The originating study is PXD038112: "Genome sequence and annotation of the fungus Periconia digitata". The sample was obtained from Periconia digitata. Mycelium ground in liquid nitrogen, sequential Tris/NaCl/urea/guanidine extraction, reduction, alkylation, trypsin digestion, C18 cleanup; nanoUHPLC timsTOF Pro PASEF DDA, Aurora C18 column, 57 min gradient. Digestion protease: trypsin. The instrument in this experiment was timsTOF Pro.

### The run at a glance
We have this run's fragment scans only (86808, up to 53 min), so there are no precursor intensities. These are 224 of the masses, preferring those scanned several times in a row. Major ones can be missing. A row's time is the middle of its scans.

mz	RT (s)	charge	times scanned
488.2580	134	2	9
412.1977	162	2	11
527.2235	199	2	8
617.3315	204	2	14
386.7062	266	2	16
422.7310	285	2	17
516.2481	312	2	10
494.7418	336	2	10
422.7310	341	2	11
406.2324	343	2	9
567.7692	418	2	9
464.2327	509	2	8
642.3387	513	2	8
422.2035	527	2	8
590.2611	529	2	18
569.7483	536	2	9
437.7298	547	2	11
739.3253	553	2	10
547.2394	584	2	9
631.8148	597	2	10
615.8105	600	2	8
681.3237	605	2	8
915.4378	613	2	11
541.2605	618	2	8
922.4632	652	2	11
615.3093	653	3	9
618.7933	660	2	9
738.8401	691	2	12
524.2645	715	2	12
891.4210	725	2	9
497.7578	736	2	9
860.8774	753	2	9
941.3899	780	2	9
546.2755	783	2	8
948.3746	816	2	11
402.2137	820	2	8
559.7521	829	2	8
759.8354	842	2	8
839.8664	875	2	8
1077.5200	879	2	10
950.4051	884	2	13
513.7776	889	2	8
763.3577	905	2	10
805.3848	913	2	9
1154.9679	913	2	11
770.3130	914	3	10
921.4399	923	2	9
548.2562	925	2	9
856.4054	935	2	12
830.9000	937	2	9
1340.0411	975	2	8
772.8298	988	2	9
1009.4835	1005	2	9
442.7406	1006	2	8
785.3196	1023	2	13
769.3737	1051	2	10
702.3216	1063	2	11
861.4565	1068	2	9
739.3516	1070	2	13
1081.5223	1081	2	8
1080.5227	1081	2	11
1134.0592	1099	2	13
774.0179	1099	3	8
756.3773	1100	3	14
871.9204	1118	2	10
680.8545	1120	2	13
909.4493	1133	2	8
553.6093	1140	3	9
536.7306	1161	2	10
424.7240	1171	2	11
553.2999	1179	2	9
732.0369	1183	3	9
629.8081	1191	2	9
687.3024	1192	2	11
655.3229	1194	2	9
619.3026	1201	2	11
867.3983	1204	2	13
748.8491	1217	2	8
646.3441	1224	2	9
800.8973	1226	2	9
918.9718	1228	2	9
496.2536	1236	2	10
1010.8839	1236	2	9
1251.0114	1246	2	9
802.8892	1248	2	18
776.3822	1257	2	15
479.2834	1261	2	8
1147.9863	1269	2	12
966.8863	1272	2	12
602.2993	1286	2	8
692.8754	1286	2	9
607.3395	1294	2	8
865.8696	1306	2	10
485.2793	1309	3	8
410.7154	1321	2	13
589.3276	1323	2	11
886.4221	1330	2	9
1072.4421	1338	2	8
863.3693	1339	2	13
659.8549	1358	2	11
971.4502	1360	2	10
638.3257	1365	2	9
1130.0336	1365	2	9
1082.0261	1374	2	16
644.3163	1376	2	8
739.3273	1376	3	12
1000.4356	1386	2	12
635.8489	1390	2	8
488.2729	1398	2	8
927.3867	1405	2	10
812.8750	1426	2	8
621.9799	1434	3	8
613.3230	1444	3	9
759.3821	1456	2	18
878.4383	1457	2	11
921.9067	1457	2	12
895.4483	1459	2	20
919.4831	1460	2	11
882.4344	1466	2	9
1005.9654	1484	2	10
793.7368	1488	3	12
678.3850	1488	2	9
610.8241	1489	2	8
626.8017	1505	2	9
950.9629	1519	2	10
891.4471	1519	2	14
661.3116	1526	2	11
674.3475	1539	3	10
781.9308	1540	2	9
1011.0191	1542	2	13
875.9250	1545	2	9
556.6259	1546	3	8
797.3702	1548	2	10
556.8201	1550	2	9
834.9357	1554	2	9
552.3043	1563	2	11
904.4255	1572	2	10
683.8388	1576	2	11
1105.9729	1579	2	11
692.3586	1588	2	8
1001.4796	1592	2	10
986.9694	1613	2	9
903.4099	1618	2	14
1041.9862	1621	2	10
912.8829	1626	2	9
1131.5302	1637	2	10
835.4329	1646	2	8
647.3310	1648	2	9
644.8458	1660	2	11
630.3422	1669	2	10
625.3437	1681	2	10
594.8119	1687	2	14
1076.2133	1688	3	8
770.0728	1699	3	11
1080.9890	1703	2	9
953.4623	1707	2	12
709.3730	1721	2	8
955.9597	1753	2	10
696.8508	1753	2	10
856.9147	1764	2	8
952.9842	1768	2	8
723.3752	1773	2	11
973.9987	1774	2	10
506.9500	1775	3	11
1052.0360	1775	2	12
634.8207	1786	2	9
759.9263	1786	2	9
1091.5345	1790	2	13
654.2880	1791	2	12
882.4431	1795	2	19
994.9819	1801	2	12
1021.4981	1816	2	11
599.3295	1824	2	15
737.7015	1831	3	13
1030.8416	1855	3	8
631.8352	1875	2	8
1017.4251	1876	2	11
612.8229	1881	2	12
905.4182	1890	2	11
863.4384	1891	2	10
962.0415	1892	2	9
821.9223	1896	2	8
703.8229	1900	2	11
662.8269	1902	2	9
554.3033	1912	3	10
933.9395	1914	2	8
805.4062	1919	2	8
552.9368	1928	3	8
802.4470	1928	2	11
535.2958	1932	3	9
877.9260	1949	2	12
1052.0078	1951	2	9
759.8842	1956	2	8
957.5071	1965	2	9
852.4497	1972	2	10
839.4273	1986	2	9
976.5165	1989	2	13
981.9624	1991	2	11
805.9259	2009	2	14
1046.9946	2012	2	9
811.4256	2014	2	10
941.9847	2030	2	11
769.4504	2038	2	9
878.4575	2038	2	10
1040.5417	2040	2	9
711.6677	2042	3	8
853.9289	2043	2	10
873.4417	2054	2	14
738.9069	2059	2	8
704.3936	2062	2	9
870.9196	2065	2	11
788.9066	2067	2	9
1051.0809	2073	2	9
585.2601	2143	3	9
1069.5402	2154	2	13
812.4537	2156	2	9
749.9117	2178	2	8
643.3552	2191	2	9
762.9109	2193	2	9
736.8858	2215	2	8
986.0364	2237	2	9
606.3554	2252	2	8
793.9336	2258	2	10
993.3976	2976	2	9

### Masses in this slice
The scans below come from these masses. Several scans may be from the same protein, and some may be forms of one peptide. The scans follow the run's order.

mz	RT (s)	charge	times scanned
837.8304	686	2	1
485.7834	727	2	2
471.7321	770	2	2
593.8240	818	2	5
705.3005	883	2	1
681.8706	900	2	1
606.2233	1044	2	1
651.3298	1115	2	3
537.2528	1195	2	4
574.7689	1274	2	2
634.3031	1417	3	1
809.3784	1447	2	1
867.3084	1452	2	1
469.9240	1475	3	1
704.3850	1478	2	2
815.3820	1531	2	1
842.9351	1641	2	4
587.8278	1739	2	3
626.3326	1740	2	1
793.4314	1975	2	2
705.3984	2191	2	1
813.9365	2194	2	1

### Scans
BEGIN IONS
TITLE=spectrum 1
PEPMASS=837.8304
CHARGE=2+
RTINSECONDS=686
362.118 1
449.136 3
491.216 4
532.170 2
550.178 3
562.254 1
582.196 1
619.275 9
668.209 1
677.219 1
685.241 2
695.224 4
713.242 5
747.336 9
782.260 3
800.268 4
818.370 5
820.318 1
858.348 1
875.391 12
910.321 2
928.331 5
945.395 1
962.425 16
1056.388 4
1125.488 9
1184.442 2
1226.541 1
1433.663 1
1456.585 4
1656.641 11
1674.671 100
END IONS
Ion assignments:
- y4, 491.22
- y5 +A, 562.25
- y6 +G, 619.28
- y7 +Q, 747.34
- y8 +A, 818.37
- y9 +G, 875.39
- y10 +S, 962.43
- y11 +Y, 1125.49
- y12 +T, 1226.54
- y14 +DD, 1456.59
- b4, 449.14
- b5 +T, 550.18
- b6 +Y, 713.24
- b7 +S, 800.27
- b9 +GA, 928.33
- b10 +Q, 1056.39
- b12 +GA, 1184.44
- y10-NH3, 945.40
- b5-H2O, 532.17
- b6-H2O, 695.22
- b7-H2O, 782.26
- b9-H2O, 910.32
- a6, 685.24
Leading candidate: SMDDTYSGAQGANSDR (almost certain, 99%)
Source protein: Mitochondrial glycine transporter (PDIGIT_LOCUS828, A0A9W4XGL9)

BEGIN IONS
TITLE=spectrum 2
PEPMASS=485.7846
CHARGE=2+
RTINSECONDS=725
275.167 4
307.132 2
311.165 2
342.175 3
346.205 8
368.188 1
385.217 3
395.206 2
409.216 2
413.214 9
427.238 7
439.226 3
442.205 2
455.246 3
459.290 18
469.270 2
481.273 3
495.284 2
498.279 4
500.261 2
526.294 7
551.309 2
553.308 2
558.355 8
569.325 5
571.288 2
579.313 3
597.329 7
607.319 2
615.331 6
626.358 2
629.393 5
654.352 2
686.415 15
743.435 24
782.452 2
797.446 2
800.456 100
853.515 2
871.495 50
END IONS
Ion assignments:
- y3 +AGK, 275.17
- y4 +A, 346.21
- y5 +L, 459.29
- y6 +V, 558.36
- y7 +A, 629.39
- y8 +G, 686.42
- y9 +G, 743.44
- y10 +G, 800.46
- y11 +A, 871.50
- b5, 342.18
- b6 +A, 413.21
- b6-H2O, 395.21
- a6, 385.22
Leading candidate: VAGGGAVLAAGK (almost certain, 99%)
Source protein: Mitochondrial glycine transporter (PDIGIT_LOCUS828, A0A9W4XGL9)

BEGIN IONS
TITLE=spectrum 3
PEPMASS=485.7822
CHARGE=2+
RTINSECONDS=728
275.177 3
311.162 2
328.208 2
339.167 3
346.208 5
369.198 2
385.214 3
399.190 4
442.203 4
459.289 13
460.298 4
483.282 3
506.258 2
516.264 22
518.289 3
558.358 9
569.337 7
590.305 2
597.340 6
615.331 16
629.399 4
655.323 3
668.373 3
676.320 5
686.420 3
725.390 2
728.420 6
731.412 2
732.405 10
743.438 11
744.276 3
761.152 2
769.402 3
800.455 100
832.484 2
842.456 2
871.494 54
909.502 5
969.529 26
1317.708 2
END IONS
Same precursor as scan 2 and at about the same time. Shared peaks include that scan's y4, y5, y6, y7, y8, y9, y10 and y11.
Ion assignments:
- y4, 346.21
- y5 +L, 459.29
- y6 +V, 558.36
- y7 +A, 629.40
- y8 +G, 686.42
- y9 +G, 743.44
- y10 +G, 800.46
- y11 +A, 871.49
Leading candidate: VAGGGAVLAAGK (almost certain, 99%)
Source protein: Mitochondrial glycine transporter (PDIGIT_LOCUS828, A0A9W4XGL9)
Probable co-eluting peptide: ENIVFGHR (2+, m/z 486.25): y3 369.20, y4 516.26, y5 615.33, y6 728.42, y7 842.46

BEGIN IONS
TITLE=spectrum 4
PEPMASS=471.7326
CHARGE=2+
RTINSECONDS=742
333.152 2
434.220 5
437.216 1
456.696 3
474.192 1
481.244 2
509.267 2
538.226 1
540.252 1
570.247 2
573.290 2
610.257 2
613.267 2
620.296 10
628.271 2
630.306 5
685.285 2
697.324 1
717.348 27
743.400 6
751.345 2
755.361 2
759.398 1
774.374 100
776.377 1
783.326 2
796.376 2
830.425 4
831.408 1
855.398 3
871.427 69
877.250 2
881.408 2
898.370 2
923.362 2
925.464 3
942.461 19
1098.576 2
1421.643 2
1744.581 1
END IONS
Ion assignments:
- y4, 434.22
- y5 +W, 620.30
- y6 +P, 717.35
- y7 +G, 774.37
- y8 +P, 871.43
- precursor, 942.46
- int. WTGE, 474.19
Leading candidate: APGPWTGEK (almost certain, 99%)
Source protein: Mitochondrial glycine transporter (PDIGIT_LOCUS828, A0A9W4XGL9)

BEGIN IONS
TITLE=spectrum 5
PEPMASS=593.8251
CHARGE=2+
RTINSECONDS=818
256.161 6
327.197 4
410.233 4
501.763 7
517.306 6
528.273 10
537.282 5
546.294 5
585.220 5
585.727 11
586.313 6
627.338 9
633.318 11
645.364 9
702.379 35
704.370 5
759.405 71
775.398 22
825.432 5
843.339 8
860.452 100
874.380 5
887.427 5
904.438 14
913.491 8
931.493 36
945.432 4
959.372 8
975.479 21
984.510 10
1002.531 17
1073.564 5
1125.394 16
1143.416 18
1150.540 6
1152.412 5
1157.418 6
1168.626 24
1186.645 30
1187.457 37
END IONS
Ion assignments:
- y5, 517.31
- y7 +GA, 645.36
- y8 +G, 702.38
- y9 +G, 759.41
- y10 +T, 860.45
- y11 +A, 931.49
- y12 +A, 1002.53
- y12++, 501.76
- y13 +A, 1073.56
- y13++, 537.28
- b3 +LAA, 256.16
- b4 +A, 327.20
- y11-H2O, 913.49
- y12-H2O, 984.51
- y13-H2O++, 528.27
- b5-H2O, 410.23
- precursor, 1186.65
Leading candidate: LAAATGGGALAASR (almost certain, 99%)
Source protein: Mitochondrial glycine transporter (PDIGIT_LOCUS828, A0A9W4XGL9)

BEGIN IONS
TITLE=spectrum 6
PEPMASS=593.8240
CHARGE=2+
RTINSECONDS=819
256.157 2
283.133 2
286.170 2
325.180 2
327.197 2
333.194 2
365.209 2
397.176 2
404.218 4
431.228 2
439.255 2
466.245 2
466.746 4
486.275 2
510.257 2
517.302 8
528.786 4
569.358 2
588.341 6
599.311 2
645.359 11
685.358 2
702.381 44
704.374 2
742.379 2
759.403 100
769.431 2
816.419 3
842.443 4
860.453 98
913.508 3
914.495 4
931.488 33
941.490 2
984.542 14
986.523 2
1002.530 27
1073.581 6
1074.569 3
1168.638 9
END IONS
The same precursor as scan 5 and at about the same time. Recurring here: scan 5's y5, y7, y8, y9, y10, y11, y12 and y13.
Ion assignments:
- y3 +ASR, 333.19
- y4 +A, 404.22
- y5 +L, 517.30
- y6 +A, 588.34
- y7 +G, 645.36
- y8 +G, 702.38
- y9 +G, 759.40
- y10 +T, 860.45
- y11 +A, 931.49
- y11++, 466.25
- y12 +A, 1002.53
- y13 +A, 1073.58
- b4, 327.20
- b8, 599.31
- y8-NH3, 685.36
- y9-NH3, 742.38
- y10-H2O, 842.44
Leading candidate: LAAATGGGALAASR (almost certain, 99%)
Source protein: Mitochondrial glycine transporter (PDIGIT_LOCUS828, A0A9W4XGL9)

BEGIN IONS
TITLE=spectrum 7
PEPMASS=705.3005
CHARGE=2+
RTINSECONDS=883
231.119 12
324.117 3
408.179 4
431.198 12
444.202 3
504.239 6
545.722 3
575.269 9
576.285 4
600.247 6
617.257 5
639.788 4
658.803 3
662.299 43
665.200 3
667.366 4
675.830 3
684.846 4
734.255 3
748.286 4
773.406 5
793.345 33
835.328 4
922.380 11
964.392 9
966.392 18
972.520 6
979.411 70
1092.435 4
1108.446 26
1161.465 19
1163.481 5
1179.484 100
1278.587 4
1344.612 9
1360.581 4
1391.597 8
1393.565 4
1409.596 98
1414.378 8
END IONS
Ion assignments:
- y4, 504.24
- y5 +A, 575.27
- y6 +S, 662.30
- y7 +M, 793.35
- y8 +E, 922.38
- y9 +G, 979.41
- y10 +E, 1108.45
- y11 +A, 1179.48
- y12 +V, 1278.59
- y12++, 639.79
- b2 +MV, 231.12
- b4 +AE, 431.20
- b6 +GE, 617.26
- b7 +M, 748.29
- b8 +S, 835.33
- y10-H2O++, 545.72
- y11-H2O, 1161.47
- precursor, 1409.60
Leading candidate: MVAEGEMSAEEAR (almost certain, 99%)
Source protein: Mitochondrial glycine transporter (PDIGIT_LOCUS828, A0A9W4XGL9)

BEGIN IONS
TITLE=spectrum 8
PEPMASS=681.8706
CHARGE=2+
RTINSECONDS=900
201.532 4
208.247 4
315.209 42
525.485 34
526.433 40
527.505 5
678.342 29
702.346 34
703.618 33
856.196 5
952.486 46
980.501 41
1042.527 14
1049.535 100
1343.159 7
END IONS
Ion assignments:
- y6, 702.35
- y8 +IH, 952.49
- y9 +P, 1049.54
Leading candidate: TIVPIHNAVNER (more likely than not, 70%) or anything else (less likely, 30%)
Source protein: Holocytochrome c-type synthase (PDIGIT_LOCUS11773, A0A9W4UPX9), if the peptide is right

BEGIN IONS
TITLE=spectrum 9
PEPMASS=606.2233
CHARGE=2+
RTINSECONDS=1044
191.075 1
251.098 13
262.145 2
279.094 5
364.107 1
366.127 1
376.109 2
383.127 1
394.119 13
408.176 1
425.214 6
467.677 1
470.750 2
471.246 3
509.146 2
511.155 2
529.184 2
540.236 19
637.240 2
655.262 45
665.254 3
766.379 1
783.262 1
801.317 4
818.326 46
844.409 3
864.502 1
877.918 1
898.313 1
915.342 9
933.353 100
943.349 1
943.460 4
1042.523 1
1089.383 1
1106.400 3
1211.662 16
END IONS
Ion assignments:
- y2 +SR, 262.15
- y3 +Y, 425.21
- y4 +D, 540.24
- y5 +D, 655.26
- y6 +Y, 818.33
- y7 +D, 933.35
- b2 +DY, 279.09
- b3 +D, 394.12
- y3-NH3, 408.18
- y5-H2O, 637.24
- y7-H2O, 915.34
- b3-H2O, 376.11
- a2, 251.10
- a3, 366.13
- int. DYDD, 509.15
Leading candidate: DYDYDDYSR (almost certain, 99%)
Source protein: Mitochondrial glycine transporter (PDIGIT_LOCUS828, A0A9W4XGL9)

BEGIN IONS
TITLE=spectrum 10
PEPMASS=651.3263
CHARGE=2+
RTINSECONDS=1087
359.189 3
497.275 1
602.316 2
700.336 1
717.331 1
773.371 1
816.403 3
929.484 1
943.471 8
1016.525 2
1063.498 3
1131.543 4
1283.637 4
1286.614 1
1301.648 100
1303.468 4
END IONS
Ion assignments:
- y3 +PDK, 359.19
- y5 +KD, 602.32
- y6 +D, 717.33
- y7 +V, 816.40
- y8 +L, 929.48
- y9 +S, 1016.53
- y10 +D, 1131.54
- b7, 700.34
- b9 +KD, 943.47
- precursor, 1301.65
Leading candidate: GIDSLVDKDPDK (almost certain, 99%)
Source protein: Mitochondrial glycine transporter (PDIGIT_LOCUS828, A0A9W4XGL9)

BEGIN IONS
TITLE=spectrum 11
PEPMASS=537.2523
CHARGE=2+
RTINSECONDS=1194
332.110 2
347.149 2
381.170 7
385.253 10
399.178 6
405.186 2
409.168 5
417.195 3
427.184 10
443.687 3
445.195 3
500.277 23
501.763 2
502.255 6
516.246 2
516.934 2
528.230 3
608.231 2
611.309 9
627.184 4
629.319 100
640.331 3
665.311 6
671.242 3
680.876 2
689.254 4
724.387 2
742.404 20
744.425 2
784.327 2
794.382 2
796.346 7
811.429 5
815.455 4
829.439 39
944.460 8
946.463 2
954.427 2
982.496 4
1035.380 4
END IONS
Ion assignments:
- y3 +IPR, 385.25
- y4 +D, 500.28
- y5 +E, 629.32
- y6 +I, 742.40
- y7 +S, 829.44
- y8 +D, 944.46
- b3 +EDS, 332.11
- b4 +I, 445.20
- b6 +ED, 689.25
- y5-H2O, 611.31
- y6-H2O, 724.39
- y7-H2O, 811.43
- b4-H2O, 427.18
- b6-H2O, 671.24
- b7-H2O, 784.33
- a4, 417.20
Leading candidate: EDSIEDIPR (almost certain, 99%)
Source protein: Mitochondrial glycine transporter (PDIGIT_LOCUS828, A0A9W4XGL9)

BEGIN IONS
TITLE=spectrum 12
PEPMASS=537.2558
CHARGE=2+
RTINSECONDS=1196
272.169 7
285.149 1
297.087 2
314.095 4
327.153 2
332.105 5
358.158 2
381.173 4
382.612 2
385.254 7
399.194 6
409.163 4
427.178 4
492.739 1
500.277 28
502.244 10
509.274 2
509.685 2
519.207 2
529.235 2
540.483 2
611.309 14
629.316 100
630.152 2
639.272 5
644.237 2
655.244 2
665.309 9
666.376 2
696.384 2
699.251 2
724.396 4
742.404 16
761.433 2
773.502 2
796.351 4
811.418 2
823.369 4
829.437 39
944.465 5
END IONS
The same precursor as scan 11 and at about the same time. Recurring here: scan 11's b3, y3, y4, y5, y6, y7 and y8.
Ion assignments:
- y2 +PR, 272.17
- y3 +I, 385.25
- y4 +D, 500.28
- y5 +E, 629.32
- y6 +I, 742.40
- y7 +S, 829.44
- y8 +D, 944.47
- b3 +EDS, 332.11
- y5-H2O, 611.31
- y6-H2O, 724.40
- y7-H2O, 811.42
- b3-H2O, 314.10
- b4-H2O, 427.18
- int. IED, 358.16
Leading candidate: EDSIEDIPR (almost certain, 99%)
Source protein: Mitochondrial glycine transporter (PDIGIT_LOCUS828, A0A9W4XGL9)

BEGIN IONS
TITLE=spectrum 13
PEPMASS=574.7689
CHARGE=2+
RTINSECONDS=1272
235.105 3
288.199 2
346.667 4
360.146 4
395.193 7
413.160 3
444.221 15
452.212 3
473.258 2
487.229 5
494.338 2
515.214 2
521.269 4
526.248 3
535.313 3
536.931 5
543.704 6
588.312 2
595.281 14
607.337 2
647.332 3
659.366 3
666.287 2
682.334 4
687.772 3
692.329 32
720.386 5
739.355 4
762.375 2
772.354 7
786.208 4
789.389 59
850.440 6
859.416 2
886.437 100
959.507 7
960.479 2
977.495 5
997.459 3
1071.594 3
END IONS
Ion assignments:
- y5, 595.28
- y6 +P, 692.33
- y6++, 346.67
- y7 +P, 789.39
- y7++, 395.19
- y8 +P, 886.44
- b3 +DFP, 360.15
- y7-NH3, 772.35
- a2, 235.11
- int. PPGAE, 452.21
Leading candidate: DFPPPGAEYR (highly likely, 90%)
Source protein: Mitochondrial glycine transporter (PDIGIT_LOCUS828, A0A9W4XGL9)

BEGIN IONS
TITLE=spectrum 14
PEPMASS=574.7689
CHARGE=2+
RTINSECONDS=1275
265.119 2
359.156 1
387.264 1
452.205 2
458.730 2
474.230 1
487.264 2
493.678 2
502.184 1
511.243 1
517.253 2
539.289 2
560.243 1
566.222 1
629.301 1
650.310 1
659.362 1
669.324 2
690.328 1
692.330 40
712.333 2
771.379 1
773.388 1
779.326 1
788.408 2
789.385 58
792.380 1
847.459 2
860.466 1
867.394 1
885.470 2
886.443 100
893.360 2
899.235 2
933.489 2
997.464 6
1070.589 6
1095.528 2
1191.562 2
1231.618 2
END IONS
The same precursor as scan 13 and at about the same time. Recurring here: that scan's y6, y7 and y8.
Ion assignments:
- y6, 692.33
- y7 +P, 789.39
- y8 +P, 886.44
- y9++ +F, 517.25
- y7-H2O, 771.38
Leading candidate: DFPPPGAEYR (highly likely, 90%)
Source protein: Mitochondrial glycine transporter (PDIGIT_LOCUS828, A0A9W4XGL9)

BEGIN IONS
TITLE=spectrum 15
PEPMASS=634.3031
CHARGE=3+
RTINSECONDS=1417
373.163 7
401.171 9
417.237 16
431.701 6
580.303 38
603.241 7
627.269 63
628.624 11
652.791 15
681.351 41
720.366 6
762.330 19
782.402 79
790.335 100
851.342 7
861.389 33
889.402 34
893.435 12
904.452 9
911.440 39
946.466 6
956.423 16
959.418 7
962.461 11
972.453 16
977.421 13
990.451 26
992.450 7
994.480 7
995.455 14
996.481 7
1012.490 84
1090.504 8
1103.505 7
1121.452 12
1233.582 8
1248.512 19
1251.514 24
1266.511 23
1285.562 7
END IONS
Ion assignments:
- y4, 580.30
- y5 +T, 681.35
- y6 +T, 782.40
- y7 +E, 911.44
- y8 +T, 1012.49
- y14++, 893.44
- b3 +DRE, 401.17
- b5 +PE, 627.27
- b6 +Y, 790.34
- b7 +V, 889.40
- b8 +T, 990.45
- y8-H2O, 994.48
- y8-NH3, 995.46
- b8-H2O, 972.45
- b11-NH3++, 652.79
- precursor-NH3+++, 628.62
Leading candidate: DREPEYVTETTYIER (almost certain, 99%)
Source protein: Mitochondrial glycine transporter (PDIGIT_LOCUS828, A0A9W4XGL9)

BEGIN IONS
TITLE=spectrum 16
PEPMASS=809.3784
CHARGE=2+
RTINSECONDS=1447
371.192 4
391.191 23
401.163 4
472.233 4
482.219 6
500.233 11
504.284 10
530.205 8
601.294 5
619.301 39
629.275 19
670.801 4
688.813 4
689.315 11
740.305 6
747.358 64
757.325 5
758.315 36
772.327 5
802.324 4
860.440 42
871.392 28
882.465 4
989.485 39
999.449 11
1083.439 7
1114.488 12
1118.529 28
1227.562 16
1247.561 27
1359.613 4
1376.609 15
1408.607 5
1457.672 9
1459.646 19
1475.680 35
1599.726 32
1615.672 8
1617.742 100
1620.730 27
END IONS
Ion assignments: no ion series assigned
Leading candidate: none found

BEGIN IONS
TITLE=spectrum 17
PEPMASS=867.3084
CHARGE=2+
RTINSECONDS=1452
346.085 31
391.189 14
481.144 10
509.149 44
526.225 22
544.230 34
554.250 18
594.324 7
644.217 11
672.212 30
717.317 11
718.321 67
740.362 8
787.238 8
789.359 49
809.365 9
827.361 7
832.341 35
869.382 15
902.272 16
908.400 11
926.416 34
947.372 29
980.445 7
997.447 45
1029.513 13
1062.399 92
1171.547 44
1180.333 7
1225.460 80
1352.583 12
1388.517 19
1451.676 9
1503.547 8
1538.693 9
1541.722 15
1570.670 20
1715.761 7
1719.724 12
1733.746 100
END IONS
Ion assignments:
- y3 +SER, 391.19
- y4 +Y, 554.25
- y5 +Y, 717.32
- y6 +D, 832.34
- y7 +D, 947.37
- y8 +D, 1062.40
- y9 +Y, 1225.46
- y10 +Y, 1388.52
- y11 +D, 1503.55
- b3 +DDD, 346.09
- b4 +Y, 509.15
- b5 +Y, 672.21
- b6 +D, 787.24
- b7 +D, 902.27
- a5, 644.22
Leading candidate: DDDYYDDDYYSER (almost certain, 99%)
Source protein: Mitochondrial glycine transporter (PDIGIT_LOCUS828, A0A9W4XGL9)

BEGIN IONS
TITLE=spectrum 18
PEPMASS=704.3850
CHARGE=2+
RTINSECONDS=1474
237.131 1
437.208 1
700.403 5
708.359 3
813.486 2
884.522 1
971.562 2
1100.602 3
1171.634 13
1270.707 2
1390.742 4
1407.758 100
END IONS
Ion assignments:
- y7, 700.40
- y8 +I, 813.49
- y9 +A, 884.52
- y10 +S, 971.56
- y11 +E, 1100.60
- y12 +A, 1171.63
- y13 +V, 1270.71
- b2 +HV, 237.13
- b4 +AE, 437.21
- b7 +SAI, 708.36
- precursor, 1407.76
Leading candidate: HVAESAIGGLLANR (almost certain, 99%)
Source protein: Mitochondrial glycine transporter (PDIGIT_LOCUS828, A0A9W4XGL9)

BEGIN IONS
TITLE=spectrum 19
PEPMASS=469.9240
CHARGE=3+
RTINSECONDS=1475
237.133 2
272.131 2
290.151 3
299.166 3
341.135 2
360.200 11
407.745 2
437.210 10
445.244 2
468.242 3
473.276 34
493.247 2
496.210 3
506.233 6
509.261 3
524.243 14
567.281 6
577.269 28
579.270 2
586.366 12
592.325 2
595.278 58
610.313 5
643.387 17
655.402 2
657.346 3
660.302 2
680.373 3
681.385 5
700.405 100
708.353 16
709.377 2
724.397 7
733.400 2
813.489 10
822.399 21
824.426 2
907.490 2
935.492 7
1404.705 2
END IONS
Same neutral mass as scan 18, at another charge and at about the same time. Recurring here: that scan's b2, b4, b7, y7 and y8.
Ion assignments:
- y3 +ANR, 360.20
- y4 +L, 473.28
- y5 +L, 586.37
- y6 +G, 643.39
- y7 +G, 700.41
- y8 +I, 813.49
- b2 +HV, 237.13
- b4 +AE, 437.21
- b5 +S, 524.24
- b6 +A, 595.28
- b7 +I, 708.35
- b9 +GG, 822.40
- b10 +L, 935.49
- b10++, 468.24
- y2-NH3, 272.13
- b5-H2O, 506.23
- b6-H2O, 577.27
- a6, 567.28
- a7, 680.37
- a10, 907.49
Leading candidate: HVAESAIGGLLANR (almost certain, 99%)
Source protein: Mitochondrial glycine transporter (PDIGIT_LOCUS828, A0A9W4XGL9)

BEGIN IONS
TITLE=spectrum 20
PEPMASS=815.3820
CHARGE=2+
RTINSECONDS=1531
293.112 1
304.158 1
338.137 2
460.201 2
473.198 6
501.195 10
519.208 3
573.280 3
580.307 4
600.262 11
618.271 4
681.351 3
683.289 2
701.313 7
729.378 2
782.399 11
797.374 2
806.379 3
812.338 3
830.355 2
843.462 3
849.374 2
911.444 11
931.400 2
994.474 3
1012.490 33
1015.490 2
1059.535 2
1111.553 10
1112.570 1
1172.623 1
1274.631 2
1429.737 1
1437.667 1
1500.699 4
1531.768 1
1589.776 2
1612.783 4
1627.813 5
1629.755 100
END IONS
Against scan 15, the neutral mass is about 271.14 Da lighter. The peaks in common include scan 15's y4, y5, y6, y7 and y8. Shifted by that mass: scan 15's b6 to 519.21 (b4 here), b7 to 618.27 (b5 here).
Ion assignments:
- y2 +ER, 304.16
- y4 +YI, 580.31
- y5 +T, 681.35
- y6 +T, 782.40
- y7 +E, 911.44
- y8 +T, 1012.49
- y9 +V, 1111.55
- y10 +Y, 1274.63
- y12 +PE, 1500.70
- b4, 519.21
- b5 +V, 618.27
- y8-H2O, 994.47
- b3-H2O, 338.14
- b4-H2O, 501.20
- b5-H2O, 600.26
- b6-H2O, 701.31
- b7-H2O, 830.36
- b8-H2O, 931.40
- precursor-H2O++, 806.38
- precursor, 1629.76
- int. EY, 293.11
Leading candidate: EPEYVTETTYIER (almost certain, 99%)
Source protein: Mitochondrial glycine transporter (PDIGIT_LOCUS828, A0A9W4XGL9)

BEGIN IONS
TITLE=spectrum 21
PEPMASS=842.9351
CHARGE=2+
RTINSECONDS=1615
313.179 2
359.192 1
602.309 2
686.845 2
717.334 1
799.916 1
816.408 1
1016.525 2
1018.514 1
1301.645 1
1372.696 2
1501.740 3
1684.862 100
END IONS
Compared with scan 10, this peptide measures about 383.22 Da heavier. The peaks in common include scan 10's y3, y5, y6, y7 and y9.
Ion assignments:
- y3 +PDK, 359.19
- y5 +KD, 602.31
- y6 +D, 717.33
- y7 +V, 816.41
- y9 +SL, 1016.53
- y12 +GID, 1301.65
- y13 +A, 1372.70
- y13++, 686.85
- precursor, 1684.86
Leading candidate: AIGAAGIDSLVDKDPDK (highly likely, 90%)
Source protein: Mitochondrial glycine transporter (PDIGIT_LOCUS828, A0A9W4XGL9)

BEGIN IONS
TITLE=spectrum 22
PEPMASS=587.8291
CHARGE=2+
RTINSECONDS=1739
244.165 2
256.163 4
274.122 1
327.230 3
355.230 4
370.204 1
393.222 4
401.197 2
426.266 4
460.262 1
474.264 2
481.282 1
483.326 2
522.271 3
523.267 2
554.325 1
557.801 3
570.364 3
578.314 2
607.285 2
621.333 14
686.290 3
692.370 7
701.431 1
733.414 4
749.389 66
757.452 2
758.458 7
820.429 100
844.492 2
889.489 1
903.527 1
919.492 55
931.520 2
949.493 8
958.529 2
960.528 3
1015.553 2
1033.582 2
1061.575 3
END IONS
Ion assignments:
- y3 +AFR, 393.22
- y4 +E, 522.27
- y5 +V, 621.33
- y6 +A, 692.37
- y7 +G, 749.39
- y8 +A, 820.43
- y9 +V, 919.49
- b3 +AAI, 256.16
- b4 +V, 355.23
- b5 +A, 426.27
- b7 +GA, 554.33
- y10-NH3, 1015.55
Leading candidate: AAIVAGAVEAFR (almost certain, 99%)
Source protein: Mitochondrial glycine transporter (PDIGIT_LOCUS828, A0A9W4XGL9)

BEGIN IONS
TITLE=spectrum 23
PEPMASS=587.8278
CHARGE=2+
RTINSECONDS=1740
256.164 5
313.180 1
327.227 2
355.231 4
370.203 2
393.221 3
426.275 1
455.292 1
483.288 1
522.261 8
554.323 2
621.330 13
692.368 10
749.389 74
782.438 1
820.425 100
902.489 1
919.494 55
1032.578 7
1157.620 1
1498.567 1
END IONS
Same precursor as scan 22 and at about the same time. The peaks in common include that scan's b7, y3, y4, y5, y6, y7, y8 and y9.
Ion assignments:
- y3 +AFR, 393.22
- y4 +E, 522.26
- y5 +V, 621.33
- y6 +A, 692.37
- y7 +G, 749.39
- y8 +A, 820.43
- y9 +V, 919.49
- y10 +I, 1032.58
- b3 +AAI, 256.16
- b4 +V, 355.23
- b6 +AG, 483.29
- b7 +A, 554.32
- b9 +VE, 782.44
- a6, 455.29
Leading candidate: AAIVAGAVEAFR (almost certain, 99%)
Source protein: Mitochondrial glycine transporter (PDIGIT_LOCUS828, A0A9W4XGL9)

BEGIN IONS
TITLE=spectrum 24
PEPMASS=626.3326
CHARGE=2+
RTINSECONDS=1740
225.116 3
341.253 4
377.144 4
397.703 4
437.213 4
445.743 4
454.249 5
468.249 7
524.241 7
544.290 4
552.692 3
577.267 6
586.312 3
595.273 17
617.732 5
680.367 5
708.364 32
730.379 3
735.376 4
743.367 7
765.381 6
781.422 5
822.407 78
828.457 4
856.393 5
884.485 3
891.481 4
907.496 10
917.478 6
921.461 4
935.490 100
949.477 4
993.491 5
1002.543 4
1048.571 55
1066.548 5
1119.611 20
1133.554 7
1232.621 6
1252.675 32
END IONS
Compared with scan 19, the neutral mass is about 156.10 Da lighter. Shared peaks include scan 19's b4, b5, b7, b9, b10 and b10++.
Ion assignments:
- b4, 437.21
- b5 +S, 524.24
- b7 +AI, 708.36
- b8 +G, 765.38
- b9 +G, 822.41
- b10 +L, 935.49
- b10++, 468.25
- b11 +L, 1048.57
- b12 +A, 1119.61
- b6-H2O, 577.27
- b10-H2O, 917.48
- a7, 680.37
- a10, 907.50
Leading candidate: HVAESAIGGLLAN (almost certain, 99%)
Source protein: Mitochondrial glycine transporter (PDIGIT_LOCUS828, A0A9W4XGL9)

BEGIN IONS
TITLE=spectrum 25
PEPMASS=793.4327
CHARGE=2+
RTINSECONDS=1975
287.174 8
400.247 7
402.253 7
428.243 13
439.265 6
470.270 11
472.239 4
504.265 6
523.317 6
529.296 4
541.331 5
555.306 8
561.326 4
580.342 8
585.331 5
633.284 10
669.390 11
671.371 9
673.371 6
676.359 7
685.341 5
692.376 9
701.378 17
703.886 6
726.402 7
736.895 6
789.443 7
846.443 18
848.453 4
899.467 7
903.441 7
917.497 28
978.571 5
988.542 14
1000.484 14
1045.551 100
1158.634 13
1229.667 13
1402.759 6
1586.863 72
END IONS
Ion assignments:
- y5, 561.33
- y6 +D, 676.36
- y7 +I, 789.44
- y8 +G, 846.44
- y9 +A, 917.50
- y10 +A, 988.54
- y11 +G, 1045.55
- y12 +I, 1158.63
- y13 +A, 1229.67
- y15++ +TA, 701.38
- y16++ +A, 736.90
- b5, 428.24
- b6 +I, 541.33
- b8 +GA, 669.39
- y9-H2O, 899.47
- y15-H2O++, 692.38
- b6-H2O, 523.32
- b7-H2O, 580.34
Leading candidate: IATAAIGAAGIDSLVDK (almost certain, 99%)
Source protein: Mitochondrial glycine transporter (PDIGIT_LOCUS828, A0A9W4XGL9)

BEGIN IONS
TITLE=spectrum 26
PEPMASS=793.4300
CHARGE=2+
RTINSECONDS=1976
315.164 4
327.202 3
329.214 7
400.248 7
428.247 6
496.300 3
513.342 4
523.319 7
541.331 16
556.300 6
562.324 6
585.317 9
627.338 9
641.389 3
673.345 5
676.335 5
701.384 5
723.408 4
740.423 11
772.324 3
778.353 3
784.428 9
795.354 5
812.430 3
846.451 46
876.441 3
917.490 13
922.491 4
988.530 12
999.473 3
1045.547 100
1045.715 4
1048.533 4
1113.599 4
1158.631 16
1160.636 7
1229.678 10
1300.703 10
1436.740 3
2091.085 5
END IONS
Same precursor as scan 25 and at about the same time. Shared peaks include that scan's b6, y8, y9, y10, y11, y12, y13 and y15++.
Ion assignments:
- y8, 846.45
- y9 +A, 917.49
- y10 +A, 988.53
- y11 +G, 1045.55
- y12 +I, 1158.63
- y13 +A, 1229.68
- y14 +A, 1300.70
- y15++ +T, 701.38
- b5, 428.25
- b6 +I, 541.33
- b9 +GAA, 740.42
- b6-H2O, 523.32
- precursor-H2O++, 784.43
- int. ATAA, 315.16
Leading candidate: IATAAIGAAGIDSLVDK (almost certain, 99%)
Source protein: Mitochondrial glycine transporter (PDIGIT_LOCUS828, A0A9W4XGL9)

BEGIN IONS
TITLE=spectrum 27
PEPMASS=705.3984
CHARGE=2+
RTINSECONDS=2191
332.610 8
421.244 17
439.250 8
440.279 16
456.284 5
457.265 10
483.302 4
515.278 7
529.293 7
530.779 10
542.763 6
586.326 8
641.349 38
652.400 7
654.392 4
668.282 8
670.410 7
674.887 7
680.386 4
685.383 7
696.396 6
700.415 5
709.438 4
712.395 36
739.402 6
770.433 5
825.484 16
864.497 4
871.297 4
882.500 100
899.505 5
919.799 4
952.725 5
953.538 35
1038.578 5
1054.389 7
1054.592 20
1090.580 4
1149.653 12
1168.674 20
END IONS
Ion assignments:
- y7, 712.40
- y8 +L, 825.48
- y9 +G, 882.50
- y10 +A, 953.54
- y11 +T, 1054.59
- b4, 457.27
- y9-H2O, 864.50
- y12-H2O, 1149.65
- b4-H2O, 439.25
- b7-H2O, 680.39
- precursor-H2O++, 696.40
Leading candidate: ELLTAGLATVATIH (highly likely, 90%)
Source protein: Mitochondrial glycine transporter (PDIGIT_LOCUS828, A0A9W4XGL9)

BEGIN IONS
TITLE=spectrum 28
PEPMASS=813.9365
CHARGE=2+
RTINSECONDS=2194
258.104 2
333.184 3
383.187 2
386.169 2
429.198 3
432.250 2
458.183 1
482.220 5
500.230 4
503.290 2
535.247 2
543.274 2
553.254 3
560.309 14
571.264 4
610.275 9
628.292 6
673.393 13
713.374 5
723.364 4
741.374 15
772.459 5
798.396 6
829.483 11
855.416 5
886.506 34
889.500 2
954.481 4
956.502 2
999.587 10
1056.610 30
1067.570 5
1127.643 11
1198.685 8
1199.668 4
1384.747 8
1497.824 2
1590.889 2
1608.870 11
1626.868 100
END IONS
Ion assignments:
- y3 +TGR, 333.18
- y4 +V, 432.25
- y5 +A, 503.29
- y6 +G, 560.31
- y7 +I, 673.39
- y8 +V, 772.46
- y9 +G, 829.48
- y10 +G, 886.51
- y11 +L, 999.59
- y12 +G, 1056.61
- y13 +A, 1127.64
- y14 +A, 1198.69
- y16 +GE, 1384.75
- y17 +I, 1497.82
- b4, 429.20
- b5 +A, 500.23
- b6 +A, 571.26
- b7 +G, 628.29
- b8 +L, 741.37
- b9 +G, 798.40
- b10 +G, 855.42
- b11 +V, 954.48
- b12 +I, 1067.57
- b5-H2O, 482.22
- b6-H2O, 553.25
- b7-H2O, 610.28
- b8-H2O, 723.36
- a6, 543.27
- a8, 713.37
- precursor, 1626.87
Leading candidate: EIGEAAGLGGVIGAVTGR (almost certain, 99%)
Source protein: Mitochondrial glycine transporter (PDIGIT_LOCUS828, A0A9W4XGL9)

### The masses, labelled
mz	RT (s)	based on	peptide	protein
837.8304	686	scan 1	SMDDTYSGAQGANSDR	Mitochondrial glycine transporter (A0A9W4XGL9)
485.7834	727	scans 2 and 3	VAGGGAVLAAGK	Mitochondrial glycine transporter (A0A9W4XGL9)
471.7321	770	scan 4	APGPWTGEK	Mitochondrial glycine transporter (A0A9W4XGL9)
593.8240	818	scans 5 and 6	LAAATGGGALAASR	Mitochondrial glycine transporter (A0A9W4XGL9)
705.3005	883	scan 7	MVAEGEMSAEEAR	Mitochondrial glycine transporter (A0A9W4XGL9)
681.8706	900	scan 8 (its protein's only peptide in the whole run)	TIVPIHNAVNER (uncertain)	Holocytochrome c-type synthase (A0A9W4UPX9), if the peptide is right (rests on one peptide)
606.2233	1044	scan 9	DYDYDDYSR	Mitochondrial glycine transporter (A0A9W4XGL9)
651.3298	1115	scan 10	GIDSLVDKDPDK	Mitochondrial glycine transporter (A0A9W4XGL9)
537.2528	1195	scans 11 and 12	EDSIEDIPR	Mitochondrial glycine transporter (A0A9W4XGL9)
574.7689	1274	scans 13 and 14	DFPPPGAEYR	Mitochondrial glycine transporter (A0A9W4XGL9)
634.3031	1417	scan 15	DREPEYVTETTYIER	Mitochondrial glycine transporter (A0A9W4XGL9)
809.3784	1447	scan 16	unknown	-
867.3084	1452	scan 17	DDDYYDDDYYSER	Mitochondrial glycine transporter (A0A9W4XGL9)
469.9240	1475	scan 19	HVAESAIGGLLANR	Mitochondrial glycine transporter (A0A9W4XGL9)
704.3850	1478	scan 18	HVAESAIGGLLANR	Mitochondrial glycine transporter (A0A9W4XGL9)
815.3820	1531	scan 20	EPEYVTETTYIER	Mitochondrial glycine transporter (A0A9W4XGL9)
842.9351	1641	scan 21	AIGAAGIDSLVDKDPDK	Mitochondrial glycine transporter (A0A9W4XGL9)
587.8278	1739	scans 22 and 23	AAIVAGAVEAFR	Mitochondrial glycine transporter (A0A9W4XGL9)
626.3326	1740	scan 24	HVAESAIGGLLAN	Mitochondrial glycine transporter (A0A9W4XGL9)
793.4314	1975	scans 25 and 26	IATAAIGAAGIDSLVDK	Mitochondrial glycine transporter (A0A9W4XGL9)
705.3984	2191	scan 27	ELLTAGLATVATIH	Mitochondrial glycine transporter (A0A9W4XGL9)
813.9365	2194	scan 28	EIGEAAGLGGVIGAVTGR	Mitochondrial glycine transporter (A0A9W4XGL9)

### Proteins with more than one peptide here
- Scans 1, 2, 3, 4, 5, 6, 7, 9, 10, 11, 12, 13, 14, 15, 17, 18, 19, 20, 21, 22, 23, 24, 25, 26, 27 and 28: 19 peptides of Mitochondrial glycine transporter (PDIGIT_LOCUS828, A0A9W4XGL9). These scans cover residues 489-503, 520-538, 557-565, 574-586, 601-618, 675-686, 690-698, 702-722, 727-740, 796-807, 850-865, 867-880, 905-918 and 936-948 of its 1057 residues.